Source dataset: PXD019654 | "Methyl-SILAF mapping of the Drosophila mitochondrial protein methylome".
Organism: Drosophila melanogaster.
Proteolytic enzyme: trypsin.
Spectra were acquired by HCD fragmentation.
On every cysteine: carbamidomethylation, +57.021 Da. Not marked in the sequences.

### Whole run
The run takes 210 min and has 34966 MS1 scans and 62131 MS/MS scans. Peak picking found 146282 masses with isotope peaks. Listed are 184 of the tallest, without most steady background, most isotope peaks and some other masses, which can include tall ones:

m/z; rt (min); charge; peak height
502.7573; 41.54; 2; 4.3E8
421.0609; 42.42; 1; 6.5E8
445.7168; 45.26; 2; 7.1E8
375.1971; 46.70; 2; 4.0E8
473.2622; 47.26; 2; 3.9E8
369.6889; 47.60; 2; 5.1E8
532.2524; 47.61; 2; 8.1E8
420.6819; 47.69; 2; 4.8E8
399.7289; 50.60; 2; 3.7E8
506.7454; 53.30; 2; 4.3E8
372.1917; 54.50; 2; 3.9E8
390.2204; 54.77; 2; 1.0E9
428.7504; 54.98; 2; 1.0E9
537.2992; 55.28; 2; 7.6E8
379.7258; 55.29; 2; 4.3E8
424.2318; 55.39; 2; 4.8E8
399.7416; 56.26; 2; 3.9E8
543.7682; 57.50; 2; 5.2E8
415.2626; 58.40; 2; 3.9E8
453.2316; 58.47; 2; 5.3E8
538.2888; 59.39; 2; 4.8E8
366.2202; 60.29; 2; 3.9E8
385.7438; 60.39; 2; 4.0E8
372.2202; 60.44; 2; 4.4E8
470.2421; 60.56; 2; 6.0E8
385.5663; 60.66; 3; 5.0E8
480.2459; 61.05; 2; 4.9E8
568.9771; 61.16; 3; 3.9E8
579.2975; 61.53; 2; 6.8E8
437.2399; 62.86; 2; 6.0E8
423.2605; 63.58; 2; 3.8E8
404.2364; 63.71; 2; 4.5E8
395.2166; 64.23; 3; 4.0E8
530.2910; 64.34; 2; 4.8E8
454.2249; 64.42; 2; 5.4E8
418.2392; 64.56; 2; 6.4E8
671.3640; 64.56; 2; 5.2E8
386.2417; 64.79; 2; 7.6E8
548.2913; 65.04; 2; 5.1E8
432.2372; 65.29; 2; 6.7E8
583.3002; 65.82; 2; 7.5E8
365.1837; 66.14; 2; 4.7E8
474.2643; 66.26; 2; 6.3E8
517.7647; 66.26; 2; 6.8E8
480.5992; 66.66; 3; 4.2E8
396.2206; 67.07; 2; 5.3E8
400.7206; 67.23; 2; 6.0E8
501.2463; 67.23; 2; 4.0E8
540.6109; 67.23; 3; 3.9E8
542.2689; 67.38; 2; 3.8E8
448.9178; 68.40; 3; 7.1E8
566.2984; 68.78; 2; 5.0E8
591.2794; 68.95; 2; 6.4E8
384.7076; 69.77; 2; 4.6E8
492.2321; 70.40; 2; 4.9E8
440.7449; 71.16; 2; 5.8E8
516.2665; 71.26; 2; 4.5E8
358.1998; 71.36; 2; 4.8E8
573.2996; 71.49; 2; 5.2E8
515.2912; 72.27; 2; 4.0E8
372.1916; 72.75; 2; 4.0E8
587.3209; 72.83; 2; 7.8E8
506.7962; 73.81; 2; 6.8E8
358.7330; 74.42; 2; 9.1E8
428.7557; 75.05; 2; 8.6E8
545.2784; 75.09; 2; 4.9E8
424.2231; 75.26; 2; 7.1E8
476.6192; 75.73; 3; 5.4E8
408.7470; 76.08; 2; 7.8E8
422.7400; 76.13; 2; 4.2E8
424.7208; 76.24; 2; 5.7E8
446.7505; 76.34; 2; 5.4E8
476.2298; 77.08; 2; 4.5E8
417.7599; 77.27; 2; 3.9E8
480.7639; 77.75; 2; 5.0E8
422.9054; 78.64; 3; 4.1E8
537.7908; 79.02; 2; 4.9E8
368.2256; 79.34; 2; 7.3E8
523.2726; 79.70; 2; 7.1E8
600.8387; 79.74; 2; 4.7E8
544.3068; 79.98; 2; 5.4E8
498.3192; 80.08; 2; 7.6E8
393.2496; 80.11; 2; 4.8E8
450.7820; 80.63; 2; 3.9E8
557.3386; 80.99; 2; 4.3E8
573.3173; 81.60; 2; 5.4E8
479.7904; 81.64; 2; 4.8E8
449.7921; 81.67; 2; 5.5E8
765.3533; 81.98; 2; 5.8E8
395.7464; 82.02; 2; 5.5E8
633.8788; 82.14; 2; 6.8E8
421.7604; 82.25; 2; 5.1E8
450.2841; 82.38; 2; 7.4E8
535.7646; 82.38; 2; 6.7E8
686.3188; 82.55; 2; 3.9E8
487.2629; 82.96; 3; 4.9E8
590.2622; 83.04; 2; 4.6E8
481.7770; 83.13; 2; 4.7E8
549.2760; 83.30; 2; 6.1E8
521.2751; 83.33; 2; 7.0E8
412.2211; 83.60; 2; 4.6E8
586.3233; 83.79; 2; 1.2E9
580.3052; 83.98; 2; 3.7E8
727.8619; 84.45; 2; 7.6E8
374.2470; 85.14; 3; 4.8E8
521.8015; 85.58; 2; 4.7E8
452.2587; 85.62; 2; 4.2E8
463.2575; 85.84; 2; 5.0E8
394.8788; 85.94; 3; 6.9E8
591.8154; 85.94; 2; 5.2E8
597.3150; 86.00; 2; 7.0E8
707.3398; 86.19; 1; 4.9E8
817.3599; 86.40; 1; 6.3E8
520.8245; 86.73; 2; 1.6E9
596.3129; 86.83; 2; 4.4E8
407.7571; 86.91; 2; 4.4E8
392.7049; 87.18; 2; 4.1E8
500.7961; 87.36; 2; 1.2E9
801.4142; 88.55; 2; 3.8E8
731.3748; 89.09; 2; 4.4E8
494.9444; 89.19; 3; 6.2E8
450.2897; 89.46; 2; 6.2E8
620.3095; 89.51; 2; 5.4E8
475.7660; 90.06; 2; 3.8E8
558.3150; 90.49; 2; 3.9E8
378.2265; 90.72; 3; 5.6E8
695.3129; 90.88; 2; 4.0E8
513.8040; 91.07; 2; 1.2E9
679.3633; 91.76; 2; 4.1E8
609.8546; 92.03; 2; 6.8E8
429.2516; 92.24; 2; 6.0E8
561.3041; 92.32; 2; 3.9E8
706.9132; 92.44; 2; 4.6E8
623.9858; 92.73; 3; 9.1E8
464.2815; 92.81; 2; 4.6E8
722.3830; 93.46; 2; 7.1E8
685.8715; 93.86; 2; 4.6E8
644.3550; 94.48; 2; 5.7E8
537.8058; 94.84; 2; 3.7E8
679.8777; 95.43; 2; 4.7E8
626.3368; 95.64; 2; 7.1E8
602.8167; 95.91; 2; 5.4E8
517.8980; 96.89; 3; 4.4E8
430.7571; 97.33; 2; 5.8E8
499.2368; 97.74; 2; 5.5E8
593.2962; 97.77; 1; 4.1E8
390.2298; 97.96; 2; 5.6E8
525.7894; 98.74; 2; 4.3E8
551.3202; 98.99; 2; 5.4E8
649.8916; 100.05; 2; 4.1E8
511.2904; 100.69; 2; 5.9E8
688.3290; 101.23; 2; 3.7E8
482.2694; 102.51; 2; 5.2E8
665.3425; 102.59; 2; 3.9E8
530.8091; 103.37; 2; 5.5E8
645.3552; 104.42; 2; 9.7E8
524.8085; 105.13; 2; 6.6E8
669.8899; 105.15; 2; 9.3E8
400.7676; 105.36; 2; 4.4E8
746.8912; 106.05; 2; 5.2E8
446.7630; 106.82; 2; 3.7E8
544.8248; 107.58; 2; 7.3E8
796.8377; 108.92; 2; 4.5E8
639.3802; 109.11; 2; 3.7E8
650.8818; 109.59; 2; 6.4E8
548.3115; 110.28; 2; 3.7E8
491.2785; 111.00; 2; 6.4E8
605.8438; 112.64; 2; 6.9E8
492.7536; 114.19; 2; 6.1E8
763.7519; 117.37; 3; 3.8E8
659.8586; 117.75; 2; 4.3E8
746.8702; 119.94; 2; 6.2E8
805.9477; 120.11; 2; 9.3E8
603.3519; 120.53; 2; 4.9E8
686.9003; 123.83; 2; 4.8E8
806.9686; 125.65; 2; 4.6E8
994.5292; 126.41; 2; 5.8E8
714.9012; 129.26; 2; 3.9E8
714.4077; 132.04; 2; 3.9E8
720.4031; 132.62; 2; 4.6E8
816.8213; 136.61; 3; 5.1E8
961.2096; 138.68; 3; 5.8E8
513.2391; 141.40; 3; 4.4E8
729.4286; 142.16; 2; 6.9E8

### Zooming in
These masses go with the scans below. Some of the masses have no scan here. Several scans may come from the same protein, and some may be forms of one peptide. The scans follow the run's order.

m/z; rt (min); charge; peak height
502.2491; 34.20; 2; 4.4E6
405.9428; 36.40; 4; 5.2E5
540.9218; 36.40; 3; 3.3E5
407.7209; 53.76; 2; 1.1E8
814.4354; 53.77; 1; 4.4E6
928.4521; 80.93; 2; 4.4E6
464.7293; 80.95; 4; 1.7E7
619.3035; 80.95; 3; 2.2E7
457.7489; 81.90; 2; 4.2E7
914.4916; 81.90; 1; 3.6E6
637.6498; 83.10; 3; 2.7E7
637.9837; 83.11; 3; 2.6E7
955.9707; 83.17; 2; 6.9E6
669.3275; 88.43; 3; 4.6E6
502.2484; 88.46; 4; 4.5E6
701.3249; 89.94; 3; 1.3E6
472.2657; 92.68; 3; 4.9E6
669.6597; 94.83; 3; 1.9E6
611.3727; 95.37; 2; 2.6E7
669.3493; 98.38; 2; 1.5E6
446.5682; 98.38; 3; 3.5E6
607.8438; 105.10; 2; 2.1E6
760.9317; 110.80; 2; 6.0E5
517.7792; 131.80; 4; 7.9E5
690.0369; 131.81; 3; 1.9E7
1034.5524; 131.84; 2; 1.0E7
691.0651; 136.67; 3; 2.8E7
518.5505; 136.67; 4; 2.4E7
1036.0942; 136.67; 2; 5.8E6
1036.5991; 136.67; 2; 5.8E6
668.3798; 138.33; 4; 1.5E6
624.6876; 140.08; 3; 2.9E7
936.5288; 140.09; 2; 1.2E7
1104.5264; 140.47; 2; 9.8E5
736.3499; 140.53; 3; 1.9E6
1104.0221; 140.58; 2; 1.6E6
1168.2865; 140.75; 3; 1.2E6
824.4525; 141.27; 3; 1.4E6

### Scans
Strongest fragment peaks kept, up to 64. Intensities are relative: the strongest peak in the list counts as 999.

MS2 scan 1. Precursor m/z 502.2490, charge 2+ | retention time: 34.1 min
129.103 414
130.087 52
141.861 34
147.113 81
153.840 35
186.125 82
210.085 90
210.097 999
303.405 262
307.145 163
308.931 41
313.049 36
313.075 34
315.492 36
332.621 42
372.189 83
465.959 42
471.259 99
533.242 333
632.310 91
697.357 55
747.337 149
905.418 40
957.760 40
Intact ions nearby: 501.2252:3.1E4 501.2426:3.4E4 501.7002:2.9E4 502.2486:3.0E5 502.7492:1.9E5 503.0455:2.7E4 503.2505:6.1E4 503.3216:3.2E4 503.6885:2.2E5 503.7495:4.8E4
Ions assigned:
y_1: 147.113
y_2: 307.145
y_4: 533.242
y_5: 632.310
y_6: 747.337
b_4: 372.189
b_5: 471.259
b_7: 697.357
y_1-H2O: 129.103
y_1-NH3: 130.087
Leading candidate: AGKDVPECK (very strong)
Protein: Sideroflexin-1-3 (Sfxn1-3, Q9VN13)

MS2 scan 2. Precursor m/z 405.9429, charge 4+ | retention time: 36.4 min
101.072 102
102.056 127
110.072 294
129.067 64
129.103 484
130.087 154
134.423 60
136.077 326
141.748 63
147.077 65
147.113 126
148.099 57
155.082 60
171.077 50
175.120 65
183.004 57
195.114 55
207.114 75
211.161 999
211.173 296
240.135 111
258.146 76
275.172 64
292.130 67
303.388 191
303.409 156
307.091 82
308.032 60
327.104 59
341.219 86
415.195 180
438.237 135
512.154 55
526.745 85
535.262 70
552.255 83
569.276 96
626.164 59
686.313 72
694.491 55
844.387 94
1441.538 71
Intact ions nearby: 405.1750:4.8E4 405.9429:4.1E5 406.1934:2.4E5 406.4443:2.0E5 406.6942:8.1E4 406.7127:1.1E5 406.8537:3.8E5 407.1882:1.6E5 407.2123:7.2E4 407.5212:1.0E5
Ions assigned:
y_1: 147.113
y_2: 275.172
y_3: 438.237
y_4: 569.276
b_3: 415.195
b_4: 552.255
b_8²⁺: 526.745
y_1-H2O: 129.103
y_1-NH3: 130.087
y_2-NH3: 258.146
Q immonium: 101.072
E immonium: 102.056
H immonium: 110.072
Y immonium: 136.077
Leading candidate: REEHNEKEMYQK (very strong)
Protein: peptidylprolyl isomerase (zda, Q7K3D4)

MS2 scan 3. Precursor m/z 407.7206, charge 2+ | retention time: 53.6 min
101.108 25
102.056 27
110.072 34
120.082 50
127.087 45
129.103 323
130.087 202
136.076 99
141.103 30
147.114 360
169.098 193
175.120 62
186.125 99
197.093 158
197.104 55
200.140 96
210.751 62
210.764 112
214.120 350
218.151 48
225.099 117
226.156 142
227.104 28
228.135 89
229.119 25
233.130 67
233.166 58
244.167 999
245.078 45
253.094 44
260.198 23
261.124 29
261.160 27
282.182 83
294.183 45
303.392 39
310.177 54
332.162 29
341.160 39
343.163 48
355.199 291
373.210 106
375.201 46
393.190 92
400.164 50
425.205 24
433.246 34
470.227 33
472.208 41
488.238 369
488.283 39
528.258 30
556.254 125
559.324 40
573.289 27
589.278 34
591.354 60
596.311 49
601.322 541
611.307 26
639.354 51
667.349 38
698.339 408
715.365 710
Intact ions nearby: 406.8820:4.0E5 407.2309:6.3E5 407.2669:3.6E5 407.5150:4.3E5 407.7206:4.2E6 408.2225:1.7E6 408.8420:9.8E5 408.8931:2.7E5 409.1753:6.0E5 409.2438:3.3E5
Ions assigned:
y_1: 147.114
y_2: 244.167
y_3: 373.210
y_4: 488.238
y_5: 601.322
y_6: 715.365
b_2: 214.120
y_1-H2O: 129.103
y_1-NH3: 130.087
y_2-H2O: 226.156
y_3-H2O: 355.199
y_4-H2O: 470.227
y_6-NH3: 698.339
b_2-NH3: 197.093
b_3-NH3: 310.177
b_4-NH3: 425.205
a_2: 186.125
int. NI-CO: 200.140
int. EP: 227.104
int. NI: 228.135
int. ID: 229.119
int. DE: 245.078
int. NID: 343.163
int. NIDE: 472.208
K immonium: 101.108
E immonium: 102.056
Leading candidate: VNIDEPK (very strong)
Protein: Sideroflexin-1-3 (Sfxn1-3, Q9VN13)

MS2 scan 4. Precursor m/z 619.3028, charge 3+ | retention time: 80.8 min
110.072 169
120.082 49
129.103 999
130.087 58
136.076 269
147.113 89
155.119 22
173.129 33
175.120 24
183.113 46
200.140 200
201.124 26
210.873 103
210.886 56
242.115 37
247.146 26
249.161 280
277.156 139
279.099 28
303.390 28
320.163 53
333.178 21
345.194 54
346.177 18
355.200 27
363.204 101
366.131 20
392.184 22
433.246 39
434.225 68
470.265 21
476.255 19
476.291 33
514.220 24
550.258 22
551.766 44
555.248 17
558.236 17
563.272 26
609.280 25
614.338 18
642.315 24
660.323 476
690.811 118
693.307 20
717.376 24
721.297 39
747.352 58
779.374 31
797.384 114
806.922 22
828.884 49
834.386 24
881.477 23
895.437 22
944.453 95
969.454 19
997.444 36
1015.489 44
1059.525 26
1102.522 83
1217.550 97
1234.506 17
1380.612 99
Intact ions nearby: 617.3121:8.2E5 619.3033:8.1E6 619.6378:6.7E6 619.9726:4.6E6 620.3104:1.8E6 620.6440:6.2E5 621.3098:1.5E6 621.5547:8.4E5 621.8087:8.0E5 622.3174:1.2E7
Ions assigned:
y_1: 147.113
y_3: 333.178
y_4: 434.225
y_5: 563.272
y_6: 660.323
y_7: 797.384
y_8: 944.453
y_9: 1015.489
y_10: 1102.522
y_10²⁺: 551.766
y_11: 1217.550
y_11²⁺: 609.280
y_12: 1380.612
y_12²⁺: 690.811
y_13²⁺: 747.352
y_14²⁺: 828.884
b_2: 200.140
b_3: 363.204
b_4: 476.291
b_9: 1059.525
y_1-H2O: 129.103
y_1-NH3: 130.087
y_6-H2O: 642.315
y_7-H2O: 779.374
b_2-NH3: 183.113
b_3-H2O: 345.194
b_3-NH3: 346.177
int. YL-CO: 249.161
int. YL: 277.156
int. YD: 279.099
int. YDS: 366.131
int. LYD: 392.184
int. PETGE: 514.220
int. YLYD: 555.248
H immonium: 110.072
F immonium: 120.082
Y immonium: 136.076
Leading candidate: AKYLYDSAFHPETGEK (very strong)
Protein: Sideroflexin-1-3 (Sfxn1-3, Q9VN13)

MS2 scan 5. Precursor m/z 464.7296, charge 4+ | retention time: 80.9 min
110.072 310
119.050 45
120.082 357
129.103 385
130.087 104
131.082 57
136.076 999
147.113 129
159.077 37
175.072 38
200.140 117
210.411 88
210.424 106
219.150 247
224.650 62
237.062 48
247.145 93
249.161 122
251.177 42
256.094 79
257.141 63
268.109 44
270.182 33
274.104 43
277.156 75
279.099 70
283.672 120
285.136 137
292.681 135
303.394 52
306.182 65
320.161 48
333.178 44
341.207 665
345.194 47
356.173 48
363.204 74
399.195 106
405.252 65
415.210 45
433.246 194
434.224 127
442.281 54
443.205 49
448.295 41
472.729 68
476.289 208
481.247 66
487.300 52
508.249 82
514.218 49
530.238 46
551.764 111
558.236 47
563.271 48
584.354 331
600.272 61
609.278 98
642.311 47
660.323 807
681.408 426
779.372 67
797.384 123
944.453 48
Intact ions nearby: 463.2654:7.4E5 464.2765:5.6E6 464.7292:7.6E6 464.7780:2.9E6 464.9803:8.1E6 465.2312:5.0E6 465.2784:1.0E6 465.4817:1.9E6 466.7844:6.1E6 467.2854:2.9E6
The same neutral mass as scan 4, in a different charge state and at about the same time. Recurring here: that scan's y_3, y_4, y_5, y_6, y_7, y_8, y_10²⁺ and y_11²⁺.
Ions assigned:
y_1: 147.113
y_3: 333.178
y_4: 434.224
y_5: 563.271
y_6: 660.323
y_7: 797.384
y_7²⁺: 399.195
y_8: 944.453
y_8²⁺: 472.729
y_9²⁺: 508.249
y_10²⁺: 551.764
y_11²⁺: 609.278
b_2: 200.140
b_3: 363.204
b_4: 476.289
y_1-H2O: 129.103
y_1-NH3: 130.087
y_6-H2O: 642.311
y_7-H2O: 779.372
y_11-H2O²⁺: 600.272
b_3-H2O: 345.194
a_4: 448.295
int. SA-CO: 131.082
int. SA: 159.077
int. YL-CO: 249.161
int. DSA-H2O: 256.094
int. FH-CO: 257.141
int. DSA: 274.104
int. YL: 277.156
int. YD: 279.099
int. FH: 285.136
int. AFH: 356.173
int. KYL: 405.252
int. SAFH: 443.205
int. PETGE: 514.218
H immonium: 110.072
F immonium: 120.082
Y immonium: 136.076
Leading candidate: AKYLYDSAFHPETGEK (very strong)
Protein: Sideroflexin-1-3 (Sfxn1-3, Q9VN13)

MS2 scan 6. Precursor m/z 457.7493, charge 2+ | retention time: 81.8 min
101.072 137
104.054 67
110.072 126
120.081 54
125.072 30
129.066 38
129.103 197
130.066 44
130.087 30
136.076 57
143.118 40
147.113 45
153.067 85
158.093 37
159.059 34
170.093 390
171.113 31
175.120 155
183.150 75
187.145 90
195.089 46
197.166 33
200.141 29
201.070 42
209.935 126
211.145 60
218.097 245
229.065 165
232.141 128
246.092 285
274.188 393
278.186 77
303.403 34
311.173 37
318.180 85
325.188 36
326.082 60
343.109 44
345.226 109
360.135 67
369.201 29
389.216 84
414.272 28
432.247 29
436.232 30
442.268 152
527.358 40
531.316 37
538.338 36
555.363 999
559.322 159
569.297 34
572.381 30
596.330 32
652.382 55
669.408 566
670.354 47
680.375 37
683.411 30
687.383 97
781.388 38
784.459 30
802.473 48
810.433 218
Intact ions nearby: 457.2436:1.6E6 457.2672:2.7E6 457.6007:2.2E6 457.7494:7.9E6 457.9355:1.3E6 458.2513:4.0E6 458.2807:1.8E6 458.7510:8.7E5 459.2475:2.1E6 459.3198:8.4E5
Ions assigned:
y_1: 175.120
y_2: 232.141
y_3: 345.226
y_5: 555.363
y_5²⁺: 278.186
y_6: 669.408
b_2: 246.092
b_3: 360.135
y_1-NH3: 158.093
y_5-NH3: 538.338
y_6-NH3: 652.382
b_2-NH3: 229.065
b_3-NH3: 343.109
a_2: 218.097
int. LG-CO: 143.118
int. LG: 171.113
int. PL-CO: 183.150
int. PL: 211.145
int. NPL: 325.188
M immonium: 104.054
Leading candidate: NMNPLLGR (very strong)
Protein: Sideroflexin-1-3 (Sfxn1-3, Q9VN13)
Likely also present: KAELLQQGIDVR, 3+, precursor 457.27. Ions: b_2 200.141, y_2 274.188, y_3 389.216, b_4 442.268, y_5 559.322, b_6 683.411, y_6 687.383

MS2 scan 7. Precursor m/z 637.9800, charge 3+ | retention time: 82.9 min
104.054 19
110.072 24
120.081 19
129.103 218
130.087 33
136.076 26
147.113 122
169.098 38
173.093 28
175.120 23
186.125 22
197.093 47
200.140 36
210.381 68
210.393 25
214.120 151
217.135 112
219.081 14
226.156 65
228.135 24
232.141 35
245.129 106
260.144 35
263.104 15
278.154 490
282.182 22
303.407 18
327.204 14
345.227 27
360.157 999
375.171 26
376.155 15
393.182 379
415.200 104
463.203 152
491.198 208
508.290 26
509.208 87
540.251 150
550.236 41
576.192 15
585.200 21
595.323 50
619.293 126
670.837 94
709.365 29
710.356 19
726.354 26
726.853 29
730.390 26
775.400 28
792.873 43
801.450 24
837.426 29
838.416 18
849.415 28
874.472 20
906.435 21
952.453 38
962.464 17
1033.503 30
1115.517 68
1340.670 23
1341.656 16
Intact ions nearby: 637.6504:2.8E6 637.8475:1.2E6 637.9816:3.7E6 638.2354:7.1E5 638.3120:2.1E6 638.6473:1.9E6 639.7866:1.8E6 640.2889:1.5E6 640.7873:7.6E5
Ions assigned:
y_1: 175.120
y_2: 232.141
y_3: 345.227
y_4: 508.290
y_5: 595.323
y_6: 709.365
y_7: 837.426
y_8: 952.453
y_9: 1115.517
y_11: 1340.670
y_11²⁺: 670.837
y_13²⁺: 792.873
y_14²⁺: 849.415
y_15²⁺: 906.435
b_2: 214.120
b_3: 327.204
y_12-H2O²⁺: 726.354
b_2-NH3: 197.093
a_2: 186.125
Y immonium: 136.076
y_12-H2O²⁺ iso1: 726.853
Leading candidate: VNIDEPKYDQNSYLGR at M+1 (strong)
Protein: Sideroflexin-1-3 (Sfxn1-3, Q9VN13)

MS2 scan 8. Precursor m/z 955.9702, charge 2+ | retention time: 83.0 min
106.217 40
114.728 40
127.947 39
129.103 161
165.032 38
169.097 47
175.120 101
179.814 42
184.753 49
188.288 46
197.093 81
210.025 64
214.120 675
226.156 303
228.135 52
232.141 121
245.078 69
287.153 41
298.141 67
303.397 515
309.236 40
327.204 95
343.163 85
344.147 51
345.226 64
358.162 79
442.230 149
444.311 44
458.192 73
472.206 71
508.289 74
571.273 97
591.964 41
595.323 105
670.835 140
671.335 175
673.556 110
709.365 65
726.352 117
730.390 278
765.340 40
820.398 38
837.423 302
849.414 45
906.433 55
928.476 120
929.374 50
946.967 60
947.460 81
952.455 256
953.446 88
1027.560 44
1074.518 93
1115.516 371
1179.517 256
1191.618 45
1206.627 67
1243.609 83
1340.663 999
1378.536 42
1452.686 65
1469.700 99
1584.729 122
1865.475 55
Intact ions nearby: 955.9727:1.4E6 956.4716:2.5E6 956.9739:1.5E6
Against scan 3, the neutral mass is about 1096.50 Da heavier. Recurring here: scan 3's b_2. Shifted by that mass: scan 3's y_1 to 1243.609 (y_10 here), y_2 to 1340.663 (y_11 here), y_3 to 1469.700 (y_12 here), y_4 to 1584.729 (y_13 here).
Ions assigned:
y_1: 175.120
y_2: 232.141
y_3: 345.226
y_4: 508.289
y_5: 595.323
y_6: 709.365
y_7: 837.423
y_8: 952.455
y_9: 1115.516
y_10: 1243.609
y_11: 1340.663
y_11²⁺: 670.835
y_12: 1469.700
y_13: 1584.729
y_14²⁺: 849.414
y_15²⁺: 906.433
b_2: 214.120
b_3: 327.204
b_4: 442.230
b_5: 571.273
b_9: 1074.518
y_7-NH3: 820.398
y_12-NH3: 1452.686
y_12-H2O²⁺: 726.352
b_2-NH3: 197.093
precursor-H2O²⁺: 946.967
precursor-NH3²⁺: 947.460
int. PK: 226.156
int. NI: 228.135
int. DE: 245.078
int. NID: 343.163
int. IDE: 358.162
int. NIDE: 472.206
y_11²⁺ iso1: 671.335
Leading candidate: VNIDEPKYDQNSYLGR (very strong)
Protein: Sideroflexin-1-3 (Sfxn1-3, Q9VN13)

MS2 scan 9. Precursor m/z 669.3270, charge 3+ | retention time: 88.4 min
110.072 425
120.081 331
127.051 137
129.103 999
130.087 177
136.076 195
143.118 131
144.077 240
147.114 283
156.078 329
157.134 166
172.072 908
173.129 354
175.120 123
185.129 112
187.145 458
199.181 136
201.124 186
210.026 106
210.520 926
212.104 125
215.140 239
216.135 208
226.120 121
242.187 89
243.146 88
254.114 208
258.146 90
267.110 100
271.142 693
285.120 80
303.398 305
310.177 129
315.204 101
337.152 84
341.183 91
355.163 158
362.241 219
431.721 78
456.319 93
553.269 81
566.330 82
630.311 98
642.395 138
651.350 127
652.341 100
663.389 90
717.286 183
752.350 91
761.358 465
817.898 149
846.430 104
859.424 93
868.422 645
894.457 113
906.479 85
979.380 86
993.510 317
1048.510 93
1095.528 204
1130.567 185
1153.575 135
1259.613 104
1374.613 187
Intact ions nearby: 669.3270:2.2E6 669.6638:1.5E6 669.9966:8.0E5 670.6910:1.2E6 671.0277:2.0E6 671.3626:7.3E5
Ions assigned:
y_1: 147.114
y_3: 362.241
y_6: 663.389
y_8: 906.479
y_9: 993.510
y_10: 1130.567
y_11: 1259.613
y_11²⁺: 630.311
y_13²⁺: 761.358
y_14²⁺: 817.898
y_15²⁺: 868.422
b_2: 172.072
b_3: 271.142
y_1-H2O: 129.103
y_1-NH3: 130.087
y_13-H2O²⁺: 752.350
y_15-H2O²⁺: 859.424
b_3-NH3: 254.114
b_4-NH3: 355.163
a_2: 144.077
a_3: 243.146
int. VT-CO: 173.129
int. TL-CO: 187.145
int. VT: 201.124
int. TL: 215.140
int. SK: 216.135
int. GVT: 258.146
int. EH: 267.110
H immonium: 110.072
F immonium: 120.081
Leading candidate: NGVTLFDEHSNEMGISKK (very strong)
Protein: Sideroflexin-1-3 (Sfxn1-3, Q9VN13)

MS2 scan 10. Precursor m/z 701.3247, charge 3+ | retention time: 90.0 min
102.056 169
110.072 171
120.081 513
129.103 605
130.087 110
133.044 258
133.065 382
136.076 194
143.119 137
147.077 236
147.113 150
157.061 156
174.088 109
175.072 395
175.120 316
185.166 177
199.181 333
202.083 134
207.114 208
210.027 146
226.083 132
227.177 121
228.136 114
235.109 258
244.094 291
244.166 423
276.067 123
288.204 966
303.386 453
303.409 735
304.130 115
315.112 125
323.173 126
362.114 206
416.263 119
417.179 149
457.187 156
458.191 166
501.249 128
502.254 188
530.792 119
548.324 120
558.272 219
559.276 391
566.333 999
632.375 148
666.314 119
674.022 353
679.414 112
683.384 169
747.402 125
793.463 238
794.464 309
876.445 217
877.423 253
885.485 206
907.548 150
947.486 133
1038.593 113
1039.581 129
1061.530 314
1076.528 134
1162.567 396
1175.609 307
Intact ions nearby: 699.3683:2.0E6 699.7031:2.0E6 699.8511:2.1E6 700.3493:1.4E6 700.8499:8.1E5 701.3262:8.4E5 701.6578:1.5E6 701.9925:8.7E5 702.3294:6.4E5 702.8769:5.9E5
Ions assigned:
y_1: 175.120
y_2: 288.204
y_5: 632.375
y_6: 747.402
y_7: 876.445
y_8: 947.486
y_9: 1061.530
y_10: 1162.567
y_15²⁺: 877.423
b_2: 175.072
b_2-H2O: 157.061
b_3-H2O: 244.094
a_2: 147.077
E immonium: 102.056
F immonium: 120.081
Leading candidate: SSSSSFEDLTNAEDTKDIR (very strong)
Protein: peptidylprolyl isomerase (zda, Q7K3D4)

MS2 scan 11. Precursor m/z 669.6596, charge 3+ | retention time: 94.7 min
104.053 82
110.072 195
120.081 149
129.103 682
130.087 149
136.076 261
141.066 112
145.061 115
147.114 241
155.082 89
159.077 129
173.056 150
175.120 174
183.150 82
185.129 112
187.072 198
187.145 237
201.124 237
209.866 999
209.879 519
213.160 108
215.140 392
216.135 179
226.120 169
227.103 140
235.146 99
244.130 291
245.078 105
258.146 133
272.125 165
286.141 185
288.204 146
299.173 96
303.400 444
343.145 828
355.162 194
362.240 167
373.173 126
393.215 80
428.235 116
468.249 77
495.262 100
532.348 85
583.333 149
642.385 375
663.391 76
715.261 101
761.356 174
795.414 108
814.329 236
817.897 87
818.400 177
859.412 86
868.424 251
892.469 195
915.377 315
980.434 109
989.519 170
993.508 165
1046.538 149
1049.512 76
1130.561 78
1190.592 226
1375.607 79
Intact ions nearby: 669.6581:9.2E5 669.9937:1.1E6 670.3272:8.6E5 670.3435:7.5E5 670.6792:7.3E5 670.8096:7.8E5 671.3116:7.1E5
Compared with scan 9, this peptide measures about 1.00 Da heavier. The peaks in common include scan 9's y_1, y_3, y_6, y_9, y_10, y_13²⁺, y_14²⁺ and y_15²⁺.
Ions assigned:
y_1: 147.114
y_3: 362.240
y_5: 532.348
y_6: 663.391
y_9: 993.508
y_10: 1130.561
y_13²⁺: 761.356
y_14²⁺: 817.897
y_15²⁺: 868.424
b_2: 173.056
b_3: 272.125
b_4: 373.173
y_1-H2O: 129.103
y_1-NH3: 130.087
y_15-H2O²⁺: 859.412
b_4-H2O: 355.162
b_5-H2O: 468.249
a_2: 145.061
a_3: 244.130
int. GVT: 258.146
M immonium: 104.053
H immonium: 110.072
F immonium: 120.081
Leading candidate: N[Deamidated]GVTLFDEHSNEMGISKK (very strong)
Protein: Sideroflexin-1-3 (Sfxn1-3, Q9VN13)

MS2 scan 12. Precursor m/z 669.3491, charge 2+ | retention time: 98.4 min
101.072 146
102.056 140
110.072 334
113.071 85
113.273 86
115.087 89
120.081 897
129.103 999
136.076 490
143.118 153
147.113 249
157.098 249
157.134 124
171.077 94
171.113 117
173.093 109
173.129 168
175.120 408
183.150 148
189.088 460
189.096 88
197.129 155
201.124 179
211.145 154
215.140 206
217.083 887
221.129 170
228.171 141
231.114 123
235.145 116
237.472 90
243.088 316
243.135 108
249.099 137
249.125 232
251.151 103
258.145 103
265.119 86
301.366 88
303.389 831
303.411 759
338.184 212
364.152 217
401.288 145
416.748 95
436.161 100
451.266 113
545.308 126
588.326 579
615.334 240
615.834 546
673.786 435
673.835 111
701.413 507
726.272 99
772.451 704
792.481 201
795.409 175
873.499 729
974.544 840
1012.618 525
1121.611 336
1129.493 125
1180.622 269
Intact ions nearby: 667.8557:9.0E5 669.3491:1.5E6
Ions assigned:
y_1: 175.120
y_2: 338.184
y_3: 451.266
y_4: 588.326
y_5: 701.413
y_6: 772.451
y_7: 873.499
y_8: 974.544
y_9: 1121.611
b_2: 217.083
b_3: 364.152
a_2: 189.088
int. TA: 173.093
int. FT-CO: 221.129
int. FT-H2O: 231.114
int. FT: 249.125
int. IH: 251.151
E immonium: 102.056
H immonium: 110.072
F immonium: 120.081
Y immonium: 136.076
Leading candidate: SEFTTAIHLYR (very strong)
Protein: peptidylprolyl isomerase (zda, Q7K3D4)

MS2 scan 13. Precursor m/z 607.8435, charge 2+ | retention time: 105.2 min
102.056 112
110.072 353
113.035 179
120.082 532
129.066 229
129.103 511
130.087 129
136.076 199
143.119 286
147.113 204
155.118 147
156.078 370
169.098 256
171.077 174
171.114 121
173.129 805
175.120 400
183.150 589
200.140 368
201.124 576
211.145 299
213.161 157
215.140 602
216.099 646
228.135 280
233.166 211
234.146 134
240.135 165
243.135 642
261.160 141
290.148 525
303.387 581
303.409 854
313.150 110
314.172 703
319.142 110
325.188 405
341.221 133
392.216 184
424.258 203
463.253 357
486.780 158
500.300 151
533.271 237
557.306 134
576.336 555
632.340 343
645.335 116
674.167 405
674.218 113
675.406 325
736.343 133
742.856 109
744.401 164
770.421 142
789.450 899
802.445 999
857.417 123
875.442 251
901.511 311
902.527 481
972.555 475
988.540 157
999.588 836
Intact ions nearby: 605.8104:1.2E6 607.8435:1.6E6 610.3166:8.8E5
Ions assigned:
y_1: 147.113
y_2: 234.146
y_4: 392.216
y_5: 463.253
y_6: 576.336
y_7: 675.406
y_8: 789.450
y_9: 902.527
y_10: 999.588
y_10²⁺: 500.300
b_2: 216.099
b_3: 313.150
y_1-H2O: 129.103
y_1-NH3: 130.087
int. NPL: 325.188
int. PLNV: 424.258
Leading candidate: TNPLNVLASASK (very strong)
Protein: Sideroflexin-1-3 (Sfxn1-3, Q9VN13)

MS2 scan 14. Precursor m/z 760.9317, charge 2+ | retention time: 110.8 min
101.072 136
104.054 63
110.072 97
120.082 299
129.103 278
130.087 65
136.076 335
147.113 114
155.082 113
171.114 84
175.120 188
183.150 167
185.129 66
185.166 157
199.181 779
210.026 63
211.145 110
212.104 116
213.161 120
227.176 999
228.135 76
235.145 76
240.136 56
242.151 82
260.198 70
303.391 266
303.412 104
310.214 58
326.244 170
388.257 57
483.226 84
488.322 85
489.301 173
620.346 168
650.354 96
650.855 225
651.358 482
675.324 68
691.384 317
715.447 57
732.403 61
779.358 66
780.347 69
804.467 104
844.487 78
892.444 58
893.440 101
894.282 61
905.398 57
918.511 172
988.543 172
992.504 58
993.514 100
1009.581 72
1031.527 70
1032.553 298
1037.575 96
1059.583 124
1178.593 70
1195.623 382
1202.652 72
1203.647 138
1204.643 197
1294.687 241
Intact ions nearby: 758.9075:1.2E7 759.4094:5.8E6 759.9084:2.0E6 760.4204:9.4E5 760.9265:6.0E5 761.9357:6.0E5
Ions assigned:
y_1: 147.113
y_2: 260.198
y_3: 388.257
y_5: 620.346
y_6: 691.384
y_7: 804.467
y_8: 918.511
y_10: 1195.623
y_11: 1294.687
b_2: 227.176
b_3: 326.244
b_9: 1032.553
y_1-H2O: 129.103
y_1-NH3: 130.087
y_10-NH3: 1178.593
a_2: 199.181
int. LA: 185.129
int. IV-CO: 185.166
int. IV: 213.161
int. NL: 228.135
int. QI: 242.151
Q immonium: 101.072
M immonium: 104.054
Y immonium: 136.076
Leading candidate: LIVYNNLAMTQIK (very strong)
Protein: peptidylprolyl isomerase (zda, Q7K3D4)

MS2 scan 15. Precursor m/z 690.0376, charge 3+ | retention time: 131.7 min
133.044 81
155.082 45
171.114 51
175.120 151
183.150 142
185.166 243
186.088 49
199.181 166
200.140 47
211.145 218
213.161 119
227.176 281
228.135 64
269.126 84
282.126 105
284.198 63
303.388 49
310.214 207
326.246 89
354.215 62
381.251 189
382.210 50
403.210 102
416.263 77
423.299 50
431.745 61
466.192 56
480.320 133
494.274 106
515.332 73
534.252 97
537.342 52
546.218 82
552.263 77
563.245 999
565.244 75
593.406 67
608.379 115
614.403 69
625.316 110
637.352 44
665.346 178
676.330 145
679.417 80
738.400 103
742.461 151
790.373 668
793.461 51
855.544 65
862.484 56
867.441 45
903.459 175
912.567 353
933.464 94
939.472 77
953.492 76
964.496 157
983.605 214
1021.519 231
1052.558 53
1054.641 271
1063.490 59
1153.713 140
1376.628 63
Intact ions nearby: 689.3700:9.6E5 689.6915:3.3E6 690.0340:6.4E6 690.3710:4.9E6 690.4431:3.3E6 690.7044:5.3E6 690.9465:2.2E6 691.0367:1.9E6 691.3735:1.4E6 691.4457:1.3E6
Ions assigned:
y_1: 175.120
y_3: 466.192
y_4: 563.245
y_4²⁺: 282.126
y_5: 676.330
y_6: 790.373
y_7: 903.459
y_8: 1063.490
y_12: 1376.628
b_2: 213.161
b_3: 310.214
b_4: 423.299
b_6: 593.406
y_4-NH3: 546.218
a_2: 185.166
int. AVG: 228.135
int. LVA: 284.198
int. PLVA: 381.251
int. PLVAV: 480.320
int. PLVAVG: 537.342
C(cam) immonium: 133.044
Leading candidate: LVPLVAVGAANCINIPCMR (very strong)
Protein: Sideroflexin-1-3 (Sfxn1-3, Q9VN13)
Likely also present: LLVAAGLQVVGLAR, 2+, precursor 690.44. Ions: b_2 227.176, b_3 326.246, y_4 416.263, y_5 515.332, y_6 614.403, y_7 742.461, y_8 855.544, y_9 912.567, y_10 983.605, y_11 1054.641, y_12 1153.713

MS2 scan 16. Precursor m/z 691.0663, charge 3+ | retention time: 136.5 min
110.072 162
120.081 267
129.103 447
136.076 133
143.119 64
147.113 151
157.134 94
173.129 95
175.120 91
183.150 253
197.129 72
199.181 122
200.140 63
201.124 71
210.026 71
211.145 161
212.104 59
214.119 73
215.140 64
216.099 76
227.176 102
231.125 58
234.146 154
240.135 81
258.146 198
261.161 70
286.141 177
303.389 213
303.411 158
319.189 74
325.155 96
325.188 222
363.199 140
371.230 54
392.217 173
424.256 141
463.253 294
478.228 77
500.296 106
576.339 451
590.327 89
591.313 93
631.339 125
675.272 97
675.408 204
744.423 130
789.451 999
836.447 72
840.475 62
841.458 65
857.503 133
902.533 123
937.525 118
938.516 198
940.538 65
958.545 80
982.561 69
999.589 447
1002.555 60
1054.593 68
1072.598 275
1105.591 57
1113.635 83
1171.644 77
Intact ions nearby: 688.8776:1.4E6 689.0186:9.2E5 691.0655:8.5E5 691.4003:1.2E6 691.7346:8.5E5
Against scan 13, the neutral mass is about 856.50 Da heavier. Recurring here: scan 13's y_4, y_5, y_6, y_7, y_8, y_9, y_10 and y_10²⁺. Shifted by that mass: scan 13's b_2 to 1072.598 (b_9 here).
Ions assigned:
y_1: 147.113
y_2: 234.146
y_4: 392.217
y_5: 463.253
y_6: 576.339
y_7: 675.408
y_8: 789.451
y_9: 902.533
y_10: 999.589
y_10²⁺: 500.296
y_11: 1113.635
b_2: 200.140
b_5: 631.339
b_6: 744.423
b_7: 857.503
b_8: 958.545
b_9: 1072.598
y_1-H2O: 129.103
y_10-NH3: 982.561
b_3-H2O: 319.189
b_8-H2O: 940.538
b_9-H2O: 1054.593
int. PL-CO: 183.150
int. LT-H2O: 197.129
int. LL-CO: 199.181
int. PL: 211.145
int. NP: 212.104
int. NV: 214.119
int. LT: 215.140
int. TN: 216.099
int. LL: 227.176
int. FL: 261.161
int. NPL: 325.188
int. VLAS: 371.230
int. PLNV: 424.256
H immonium: 110.072
F immonium: 120.081
Leading candidate: AKHFFLLTNPLNVLASASK (very strong)
Protein: Sideroflexin-1-3 (Sfxn1-3, Q9VN13)

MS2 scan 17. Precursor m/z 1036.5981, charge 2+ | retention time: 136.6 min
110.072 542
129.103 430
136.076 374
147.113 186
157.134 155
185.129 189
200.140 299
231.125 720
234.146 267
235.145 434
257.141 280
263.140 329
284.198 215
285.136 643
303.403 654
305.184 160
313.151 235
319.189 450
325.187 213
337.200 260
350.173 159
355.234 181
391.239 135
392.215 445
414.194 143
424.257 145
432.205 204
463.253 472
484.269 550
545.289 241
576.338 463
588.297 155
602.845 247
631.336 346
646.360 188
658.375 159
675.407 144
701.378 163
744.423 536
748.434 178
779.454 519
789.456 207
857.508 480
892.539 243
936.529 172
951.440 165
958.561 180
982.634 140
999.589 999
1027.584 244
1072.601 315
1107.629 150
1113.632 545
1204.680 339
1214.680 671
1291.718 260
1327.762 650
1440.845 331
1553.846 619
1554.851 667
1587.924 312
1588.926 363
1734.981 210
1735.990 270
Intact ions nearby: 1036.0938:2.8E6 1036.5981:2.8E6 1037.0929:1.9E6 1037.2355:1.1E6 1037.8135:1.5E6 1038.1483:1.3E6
Ions assigned:
y_1: 147.113
y_2: 234.146
y_3: 305.184
y_4: 392.215
y_5: 463.253
y_6: 576.338
y_7: 675.407
y_8: 789.456
y_10: 999.589
y_11: 1113.632
y_12: 1214.680
y_13: 1327.762
y_14: 1440.845
y_15: 1587.924
y_16: 1734.981
y_17²⁺: 936.529
b_2: 200.140
b_3: 337.200
b_4: 484.269
b_5: 631.336
b_6: 744.423
b_7: 857.508
b_8: 958.561
b_9: 1072.601
b_13²⁺: 748.434
y_1-H2O: 129.103
y_7-NH3: 658.375
b_3-H2O: 319.189
precursor-NH3²⁺: 1027.584
int. LA-CO: 157.134
int. LA: 185.129
int. HF-CO: 257.141
int. VLA: 284.198
int. HF: 285.136
int. TNP: 313.151
int. NPL: 325.187
int. PLNV: 424.257
int. HFF: 432.205
int. HFFL: 545.289
H immonium: 110.072
y_15 iso1: 1588.926
y_16 iso1: 1735.990
Leading candidate: AKHFFLLTNPLNVLASASK at M+1 (very strong)
Protein: Sideroflexin-1-3 (Sfxn1-3, Q9VN13)

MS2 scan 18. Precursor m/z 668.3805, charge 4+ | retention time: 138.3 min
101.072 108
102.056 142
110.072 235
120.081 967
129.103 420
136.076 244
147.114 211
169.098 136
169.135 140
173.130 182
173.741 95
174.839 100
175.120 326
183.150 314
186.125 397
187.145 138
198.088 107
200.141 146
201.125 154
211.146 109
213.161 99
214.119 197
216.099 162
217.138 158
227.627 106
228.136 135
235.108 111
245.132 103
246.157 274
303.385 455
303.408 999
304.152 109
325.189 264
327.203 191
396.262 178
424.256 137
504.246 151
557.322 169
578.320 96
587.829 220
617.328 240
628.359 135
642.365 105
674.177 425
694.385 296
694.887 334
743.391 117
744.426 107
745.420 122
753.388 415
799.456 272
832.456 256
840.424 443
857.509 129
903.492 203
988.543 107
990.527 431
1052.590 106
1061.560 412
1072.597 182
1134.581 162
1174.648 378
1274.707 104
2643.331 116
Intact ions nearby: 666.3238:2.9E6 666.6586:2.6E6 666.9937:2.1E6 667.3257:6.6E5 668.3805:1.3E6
Ions assigned:
y_1: 175.120
y_2: 246.157
y_4: 504.246
y_5: 617.328
y_6: 745.420
y_7: 832.456
y_8: 903.492
y_9: 990.527
y_10: 1061.560
y_11: 1174.648
y_11²⁺: 587.829
y_13²⁺: 694.385
y_15²⁺: 799.456
b_2: 200.141
b_6: 744.426
b_7: 857.509
b_9: 1072.597
b_18³⁺: 642.365
y_12-H2O²⁺: 628.359
int. NPL: 325.189
int. LNV: 327.203
int. PLNV: 424.256
E immonium: 102.056
H immonium: 110.072
F immonium: 120.081
y_13²⁺ iso1: 694.887
Leading candidate: AKHFFLLTNPLNVLASASKLEEAR at M+1 (very strong)
Protein: Sideroflexin-1-3 (Sfxn1-3, Q9VN13)

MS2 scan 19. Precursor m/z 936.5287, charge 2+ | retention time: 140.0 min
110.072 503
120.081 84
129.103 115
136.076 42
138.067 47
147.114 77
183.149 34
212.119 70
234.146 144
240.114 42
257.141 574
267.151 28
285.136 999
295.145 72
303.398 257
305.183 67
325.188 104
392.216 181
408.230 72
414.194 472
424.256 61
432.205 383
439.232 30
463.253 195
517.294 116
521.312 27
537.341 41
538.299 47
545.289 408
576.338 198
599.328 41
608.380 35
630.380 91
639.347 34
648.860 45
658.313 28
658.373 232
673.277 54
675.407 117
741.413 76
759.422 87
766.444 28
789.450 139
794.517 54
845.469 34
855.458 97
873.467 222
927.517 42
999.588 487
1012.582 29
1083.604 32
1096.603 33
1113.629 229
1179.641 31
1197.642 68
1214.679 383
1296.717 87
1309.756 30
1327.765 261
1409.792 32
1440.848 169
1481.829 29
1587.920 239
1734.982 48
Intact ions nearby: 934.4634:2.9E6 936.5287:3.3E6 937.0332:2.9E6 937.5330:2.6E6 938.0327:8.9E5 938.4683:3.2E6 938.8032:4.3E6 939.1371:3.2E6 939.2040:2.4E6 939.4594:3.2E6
Compared with scan 16, the neutral mass is about 199.13 Da lighter. Recurring here: that scan's y_2, y_4, y_5, y_6, y_7, y_8, y_10 and y_11. Moved by the same mass: that scan's b_5 to 432.205 (b_3 here), b_6 to 545.289 (b_4 here), b_7 to 658.373 (b_5 here), b_8 to 759.422 (b_6 here), b_9 to 873.467 (b_7 here).
Ions assigned:
y_1: 147.114
y_2: 234.146
y_3: 305.183
y_4: 392.216
y_5: 463.253
y_6: 576.338
y_7: 675.407
y_8: 789.450
y_10: 999.588
y_11: 1113.629
y_12: 1214.679
y_13: 1327.765
y_14: 1440.848
y_15: 1587.920
y_16: 1734.982
b_2: 285.136
b_3: 432.205
b_4: 545.289
b_5: 658.373
b_6: 759.422
b_7: 873.467
b_9: 1083.604
b_10: 1197.642
b_10²⁺: 599.328
b_11: 1296.717
b_11²⁺: 648.860
b_12: 1409.792
y_1-H2O: 129.103
y_11-NH3: 1096.603
y_13-H2O: 1309.756
b_3-H2O: 414.194
b_6-H2O: 741.413
b_7-H2O: 855.458
b_10-H2O: 1179.641
a_2: 257.141
a_4: 517.294
a_5: 630.380
a_7: 845.469
precursor-H2O²⁺: 927.517
int. FF-CO: 267.151
int. FF: 295.145
int. NPL: 325.188
int. FFL: 408.230
int. PLNV: 424.256
int. NPLN: 439.232
int. FFLL: 521.312
int. PLNVL: 537.341
int. PLNVLA: 608.380
H immonium: 110.072
F immonium: 120.081
Leading candidate: HFFLLTNPLNVLASASK (very strong)
Protein: Sideroflexin-1-3 (Sfxn1-3, Q9VN13)

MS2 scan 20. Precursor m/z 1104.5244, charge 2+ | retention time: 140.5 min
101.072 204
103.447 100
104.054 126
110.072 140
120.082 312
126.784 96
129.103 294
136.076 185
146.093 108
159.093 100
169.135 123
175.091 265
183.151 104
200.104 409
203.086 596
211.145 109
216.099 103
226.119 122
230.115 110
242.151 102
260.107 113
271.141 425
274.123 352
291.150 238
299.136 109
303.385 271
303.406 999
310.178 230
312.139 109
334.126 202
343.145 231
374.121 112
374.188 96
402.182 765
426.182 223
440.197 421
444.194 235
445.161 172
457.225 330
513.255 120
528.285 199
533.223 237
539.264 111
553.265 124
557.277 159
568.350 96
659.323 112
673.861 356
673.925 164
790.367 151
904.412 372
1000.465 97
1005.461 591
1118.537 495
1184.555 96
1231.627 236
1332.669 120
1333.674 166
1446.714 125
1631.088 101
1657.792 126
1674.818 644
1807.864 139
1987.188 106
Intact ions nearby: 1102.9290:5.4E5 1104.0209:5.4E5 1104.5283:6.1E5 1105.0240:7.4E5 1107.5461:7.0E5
Ions assigned:
y_2: 310.178
y_4: 528.285
y_5: 659.323
y_6: 790.367
y_8: 904.412
y_9: 1005.461
y_10: 1118.537
y_11: 1231.627
y_12: 1332.669
y_13: 1446.714
y_15: 1674.818
b_2: 203.086
b_3: 274.123
b_4: 402.182
b_5: 533.223
y_1-H2O: 129.103
y_15-NH3: 1657.792
b_11-H2O: 1184.555
a_2: 175.091
a_4: 374.188
int. AQ: 200.104
int. NT: 216.099
int. QM: 260.107
int. AAQ: 271.141
int. MMA: 334.126
int. PMN: 343.145
int. PMNT: 444.194
int. PMNTI: 557.277
Q immonium: 101.072
M immonium: 104.054
F immonium: 120.082
Y immonium: 136.076
y_12 iso1: 1333.674
Leading candidate: MAAQMPMNTIITGGMMAFYK at M+1 (very strong)
Protein: Sideroflexin-1-3 (Sfxn1-3, Q9VN13)

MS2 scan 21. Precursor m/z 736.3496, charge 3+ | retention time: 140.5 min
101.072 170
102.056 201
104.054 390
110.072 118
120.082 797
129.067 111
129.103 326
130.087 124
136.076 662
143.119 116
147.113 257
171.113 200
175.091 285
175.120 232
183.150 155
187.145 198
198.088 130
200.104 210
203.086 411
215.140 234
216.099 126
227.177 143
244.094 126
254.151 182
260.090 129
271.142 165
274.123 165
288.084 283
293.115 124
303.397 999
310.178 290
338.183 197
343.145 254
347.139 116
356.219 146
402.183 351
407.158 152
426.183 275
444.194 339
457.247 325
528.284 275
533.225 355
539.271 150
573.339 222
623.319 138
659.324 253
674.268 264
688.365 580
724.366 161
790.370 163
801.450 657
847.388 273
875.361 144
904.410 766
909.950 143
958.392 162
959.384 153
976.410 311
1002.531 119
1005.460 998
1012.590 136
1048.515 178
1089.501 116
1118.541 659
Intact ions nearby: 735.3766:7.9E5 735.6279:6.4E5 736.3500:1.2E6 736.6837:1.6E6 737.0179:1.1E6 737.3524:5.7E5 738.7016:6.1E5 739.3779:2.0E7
Ions assigned:
y_1: 147.113
y_2: 310.178
y_3: 457.247
y_4: 528.284
y_5: 659.324
y_6: 790.370
y_7: 847.388
y_8: 904.410
y_9: 1005.460
y_10: 1118.541
b_2: 203.086
b_3: 274.123
b_4: 402.183
b_5: 533.225
b_8: 875.361
b_9: 976.410
b_10: 1089.501
y_1-H2O: 129.103
y_1-NH3: 130.087
y_8-NH3²⁺: 444.194
b_9-H2O: 958.392
b_9-NH3: 959.384
a_2: 175.091
int. TI-CO: 187.145
int. NT-H2O: 198.088
int. AQ: 200.104
int. TI: 215.140
int. NT: 216.099
int. II: 227.177
int. AAQ: 271.142
int. PMN: 343.145
int. MNT: 347.139
Q immonium: 101.072
M immonium: 104.054
F immonium: 120.082
Y immonium: 136.076
Leading candidate: MAAQMPMNTIITGGMMAFYK (very strong)
Protein: Sideroflexin-1-3 (Sfxn1-3, Q9VN13)

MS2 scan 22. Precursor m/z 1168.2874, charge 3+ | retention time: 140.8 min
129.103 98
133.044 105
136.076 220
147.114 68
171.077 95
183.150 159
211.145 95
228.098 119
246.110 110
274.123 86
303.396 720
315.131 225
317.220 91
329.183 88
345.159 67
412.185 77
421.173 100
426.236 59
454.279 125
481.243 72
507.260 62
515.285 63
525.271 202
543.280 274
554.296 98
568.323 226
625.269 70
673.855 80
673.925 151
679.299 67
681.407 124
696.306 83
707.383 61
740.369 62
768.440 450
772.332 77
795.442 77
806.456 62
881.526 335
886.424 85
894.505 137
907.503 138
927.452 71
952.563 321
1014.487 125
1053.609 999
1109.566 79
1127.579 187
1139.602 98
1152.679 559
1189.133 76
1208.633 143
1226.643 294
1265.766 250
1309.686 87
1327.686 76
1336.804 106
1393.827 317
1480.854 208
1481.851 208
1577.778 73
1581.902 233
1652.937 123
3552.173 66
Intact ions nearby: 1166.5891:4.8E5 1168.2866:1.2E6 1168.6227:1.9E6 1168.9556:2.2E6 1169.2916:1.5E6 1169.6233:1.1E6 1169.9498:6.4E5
Ions assigned:
y_1: 147.114
y_3: 317.220
y_4: 454.279
y_5: 568.323
y_6: 681.407
y_7: 768.440
y_8: 881.526
y_9: 952.563
y_10: 1053.609
y_11: 1152.679
y_12: 1265.766
y_13: 1336.804
y_14: 1393.827
y_15: 1480.854
y_16: 1581.902
y_17: 1652.937
b_3: 246.110
b_6: 543.280
b_9: 886.424
b_10: 1014.487
b_11: 1127.579
b_12: 1226.643
b_13: 1327.686
b_15: 1577.778
y_1-H2O: 129.103
b_3-H2O: 228.098
b_4-H2O: 315.131
b_5-H2O: 412.185
b_6-H2O: 525.271
b_11-H2O: 1109.566
b_12-H2O: 1208.633
b_13-H2O: 1309.686
a_6: 515.285
int. PI-CO: 183.150
int. PI: 211.145
int. CL: 274.123
int. ISQ: 329.183
int. CLA: 345.159
int. PISQ: 426.236
int. PISQQ: 554.296
C(cam) immonium: 133.044
Y immonium: 136.076
y_15 iso1: 1481.851
Leading candidate: SGTSPISQQQLVTSYCLATSGALVTALSLNHAVK (very strong)
Protein: Sideroflexin-1-3 (Sfxn1-3, Q9VN13)

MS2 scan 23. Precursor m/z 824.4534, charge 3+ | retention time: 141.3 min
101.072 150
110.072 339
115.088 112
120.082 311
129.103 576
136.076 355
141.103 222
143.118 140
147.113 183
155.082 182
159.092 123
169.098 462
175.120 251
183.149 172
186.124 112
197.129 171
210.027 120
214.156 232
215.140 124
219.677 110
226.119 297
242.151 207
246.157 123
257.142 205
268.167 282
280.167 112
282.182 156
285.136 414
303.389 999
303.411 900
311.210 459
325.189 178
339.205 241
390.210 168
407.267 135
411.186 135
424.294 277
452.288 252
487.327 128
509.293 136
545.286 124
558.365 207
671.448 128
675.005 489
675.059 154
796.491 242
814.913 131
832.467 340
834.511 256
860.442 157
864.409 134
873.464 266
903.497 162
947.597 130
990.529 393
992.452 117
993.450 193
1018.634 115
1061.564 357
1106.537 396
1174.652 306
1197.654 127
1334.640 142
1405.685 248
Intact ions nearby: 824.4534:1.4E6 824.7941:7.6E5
Ions assigned:
y_1: 175.120
y_2: 246.157
y_7: 832.467
y_8: 903.497
y_9: 990.529
y_10: 1061.564
y_11: 1174.652
b_2: 285.136
b_4: 545.286
b_7: 873.464
b_10: 1197.654
a_2: 257.142
int. NPL: 325.189
H immonium: 110.072
F immonium: 120.082
Leading candidate: HFFLLTNPLNVLASASKLEEAR at M+1 (weak); alternatively HFFLLTNPLN[Deamidated]VLASASKLEEAR (very weak)
A deamidated peptide is hard to tell from a heavier isotope of the unmodified one.
Protein: Sideroflexin-1-3 (Sfxn1-3, Q9VN13)

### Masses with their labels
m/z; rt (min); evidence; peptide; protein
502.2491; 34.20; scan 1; AGKDVPECK; Sfxn1-3
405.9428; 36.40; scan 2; REEHNEKEMYQK; zda
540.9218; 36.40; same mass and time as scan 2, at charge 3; REEHNEKEMYQK; zda
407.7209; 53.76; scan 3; VNIDEPK; Sfxn1-3
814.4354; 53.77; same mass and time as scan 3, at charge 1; VNIDEPK; Sfxn1-3
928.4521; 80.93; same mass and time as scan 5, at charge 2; AKYLYDSAFHPETGEK; Sfxn1-3
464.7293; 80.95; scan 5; AKYLYDSAFHPETGEK; Sfxn1-3
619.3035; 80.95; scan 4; AKYLYDSAFHPETGEK; Sfxn1-3
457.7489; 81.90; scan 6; NMNPLLGR; Sfxn1-3
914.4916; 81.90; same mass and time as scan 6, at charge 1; NMNPLLGR; Sfxn1-3
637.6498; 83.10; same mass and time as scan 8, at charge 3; VNIDEPKYDQNSYLGR; Sfxn1-3
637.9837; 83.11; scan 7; VNIDEPKYDQNSYLGR at M+1; Sfxn1-3
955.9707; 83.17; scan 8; VNIDEPKYDQNSYLGR; Sfxn1-3
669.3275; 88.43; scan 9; NGVTLFDEHSNEMGISKK; Sfxn1-3
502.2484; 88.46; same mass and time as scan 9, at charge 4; NGVTLFDEHSNEMGISKK; Sfxn1-3
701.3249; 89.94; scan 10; SSSSSFEDLTNAEDTKDIR; zda
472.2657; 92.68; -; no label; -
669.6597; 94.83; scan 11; N[Deamidated]GVTLFDEHSNEMGISKK; Sfxn1-3
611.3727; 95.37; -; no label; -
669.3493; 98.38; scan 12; SEFTTAIHLYR; zda
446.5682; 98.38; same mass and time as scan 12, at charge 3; SEFTTAIHLYR; zda
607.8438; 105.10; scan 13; TNPLNVLASASK; Sfxn1-3
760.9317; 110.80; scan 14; LIVYNNLAMTQIK; zda
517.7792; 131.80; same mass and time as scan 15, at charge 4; LVPLVAVGAANCINIPCMR; Sfxn1-3
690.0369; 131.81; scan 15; LVPLVAVGAANCINIPCMR; Sfxn1-3
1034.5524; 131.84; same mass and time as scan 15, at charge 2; LVPLVAVGAANCINIPCMR; Sfxn1-3
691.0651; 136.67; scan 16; AKHFFLLTNPLNVLASASK; Sfxn1-3
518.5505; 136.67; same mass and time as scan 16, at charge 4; AKHFFLLTNPLNVLASASK; Sfxn1-3
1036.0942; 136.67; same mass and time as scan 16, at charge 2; AKHFFLLTNPLNVLASASK; Sfxn1-3
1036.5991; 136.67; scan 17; AKHFFLLTNPLNVLASASK at M+1; Sfxn1-3
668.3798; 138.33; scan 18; AKHFFLLTNPLNVLASASKLEEAR at M+1; Sfxn1-3
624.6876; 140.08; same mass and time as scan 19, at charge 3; HFFLLTNPLNVLASASK; Sfxn1-3
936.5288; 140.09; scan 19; HFFLLTNPLNVLASASK; Sfxn1-3
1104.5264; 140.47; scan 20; MAAQMPMNTIITGGMMAFYK at M+1; Sfxn1-3
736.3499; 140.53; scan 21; MAAQMPMNTIITGGMMAFYK; Sfxn1-3
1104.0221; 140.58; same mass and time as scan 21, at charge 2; MAAQMPMNTIITGGMMAFYK; Sfxn1-3
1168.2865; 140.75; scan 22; SGTSPISQQQLVTSYCLATSGALVTALSLNHAVK; Sfxn1-3
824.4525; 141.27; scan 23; HFFLLTNPLNVLASASKLEEAR at M+1 (uncertain); Sfxn1-3

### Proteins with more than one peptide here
- Scans 1, 3, 4, 5, 6, 7, 8, 9, 11, 13, 15, 16, 17, 18, 19, 20, 21, 22 and 23: 14 peptides of Sideroflexin-1-3 (Sfxn1-3, Q9VN13). These scans cover residues 7-46, 54-62, 70-85, 92-111, 136-196 and 202-219 of its 321 residues.
- Scans 2, 10, 12 and 14: 4 peptides of peptidylprolyl isomerase (zda, Q7K3D4). These scans cover residues 6-24, 206-216, 253-265 and 336-347 of its 397 residues.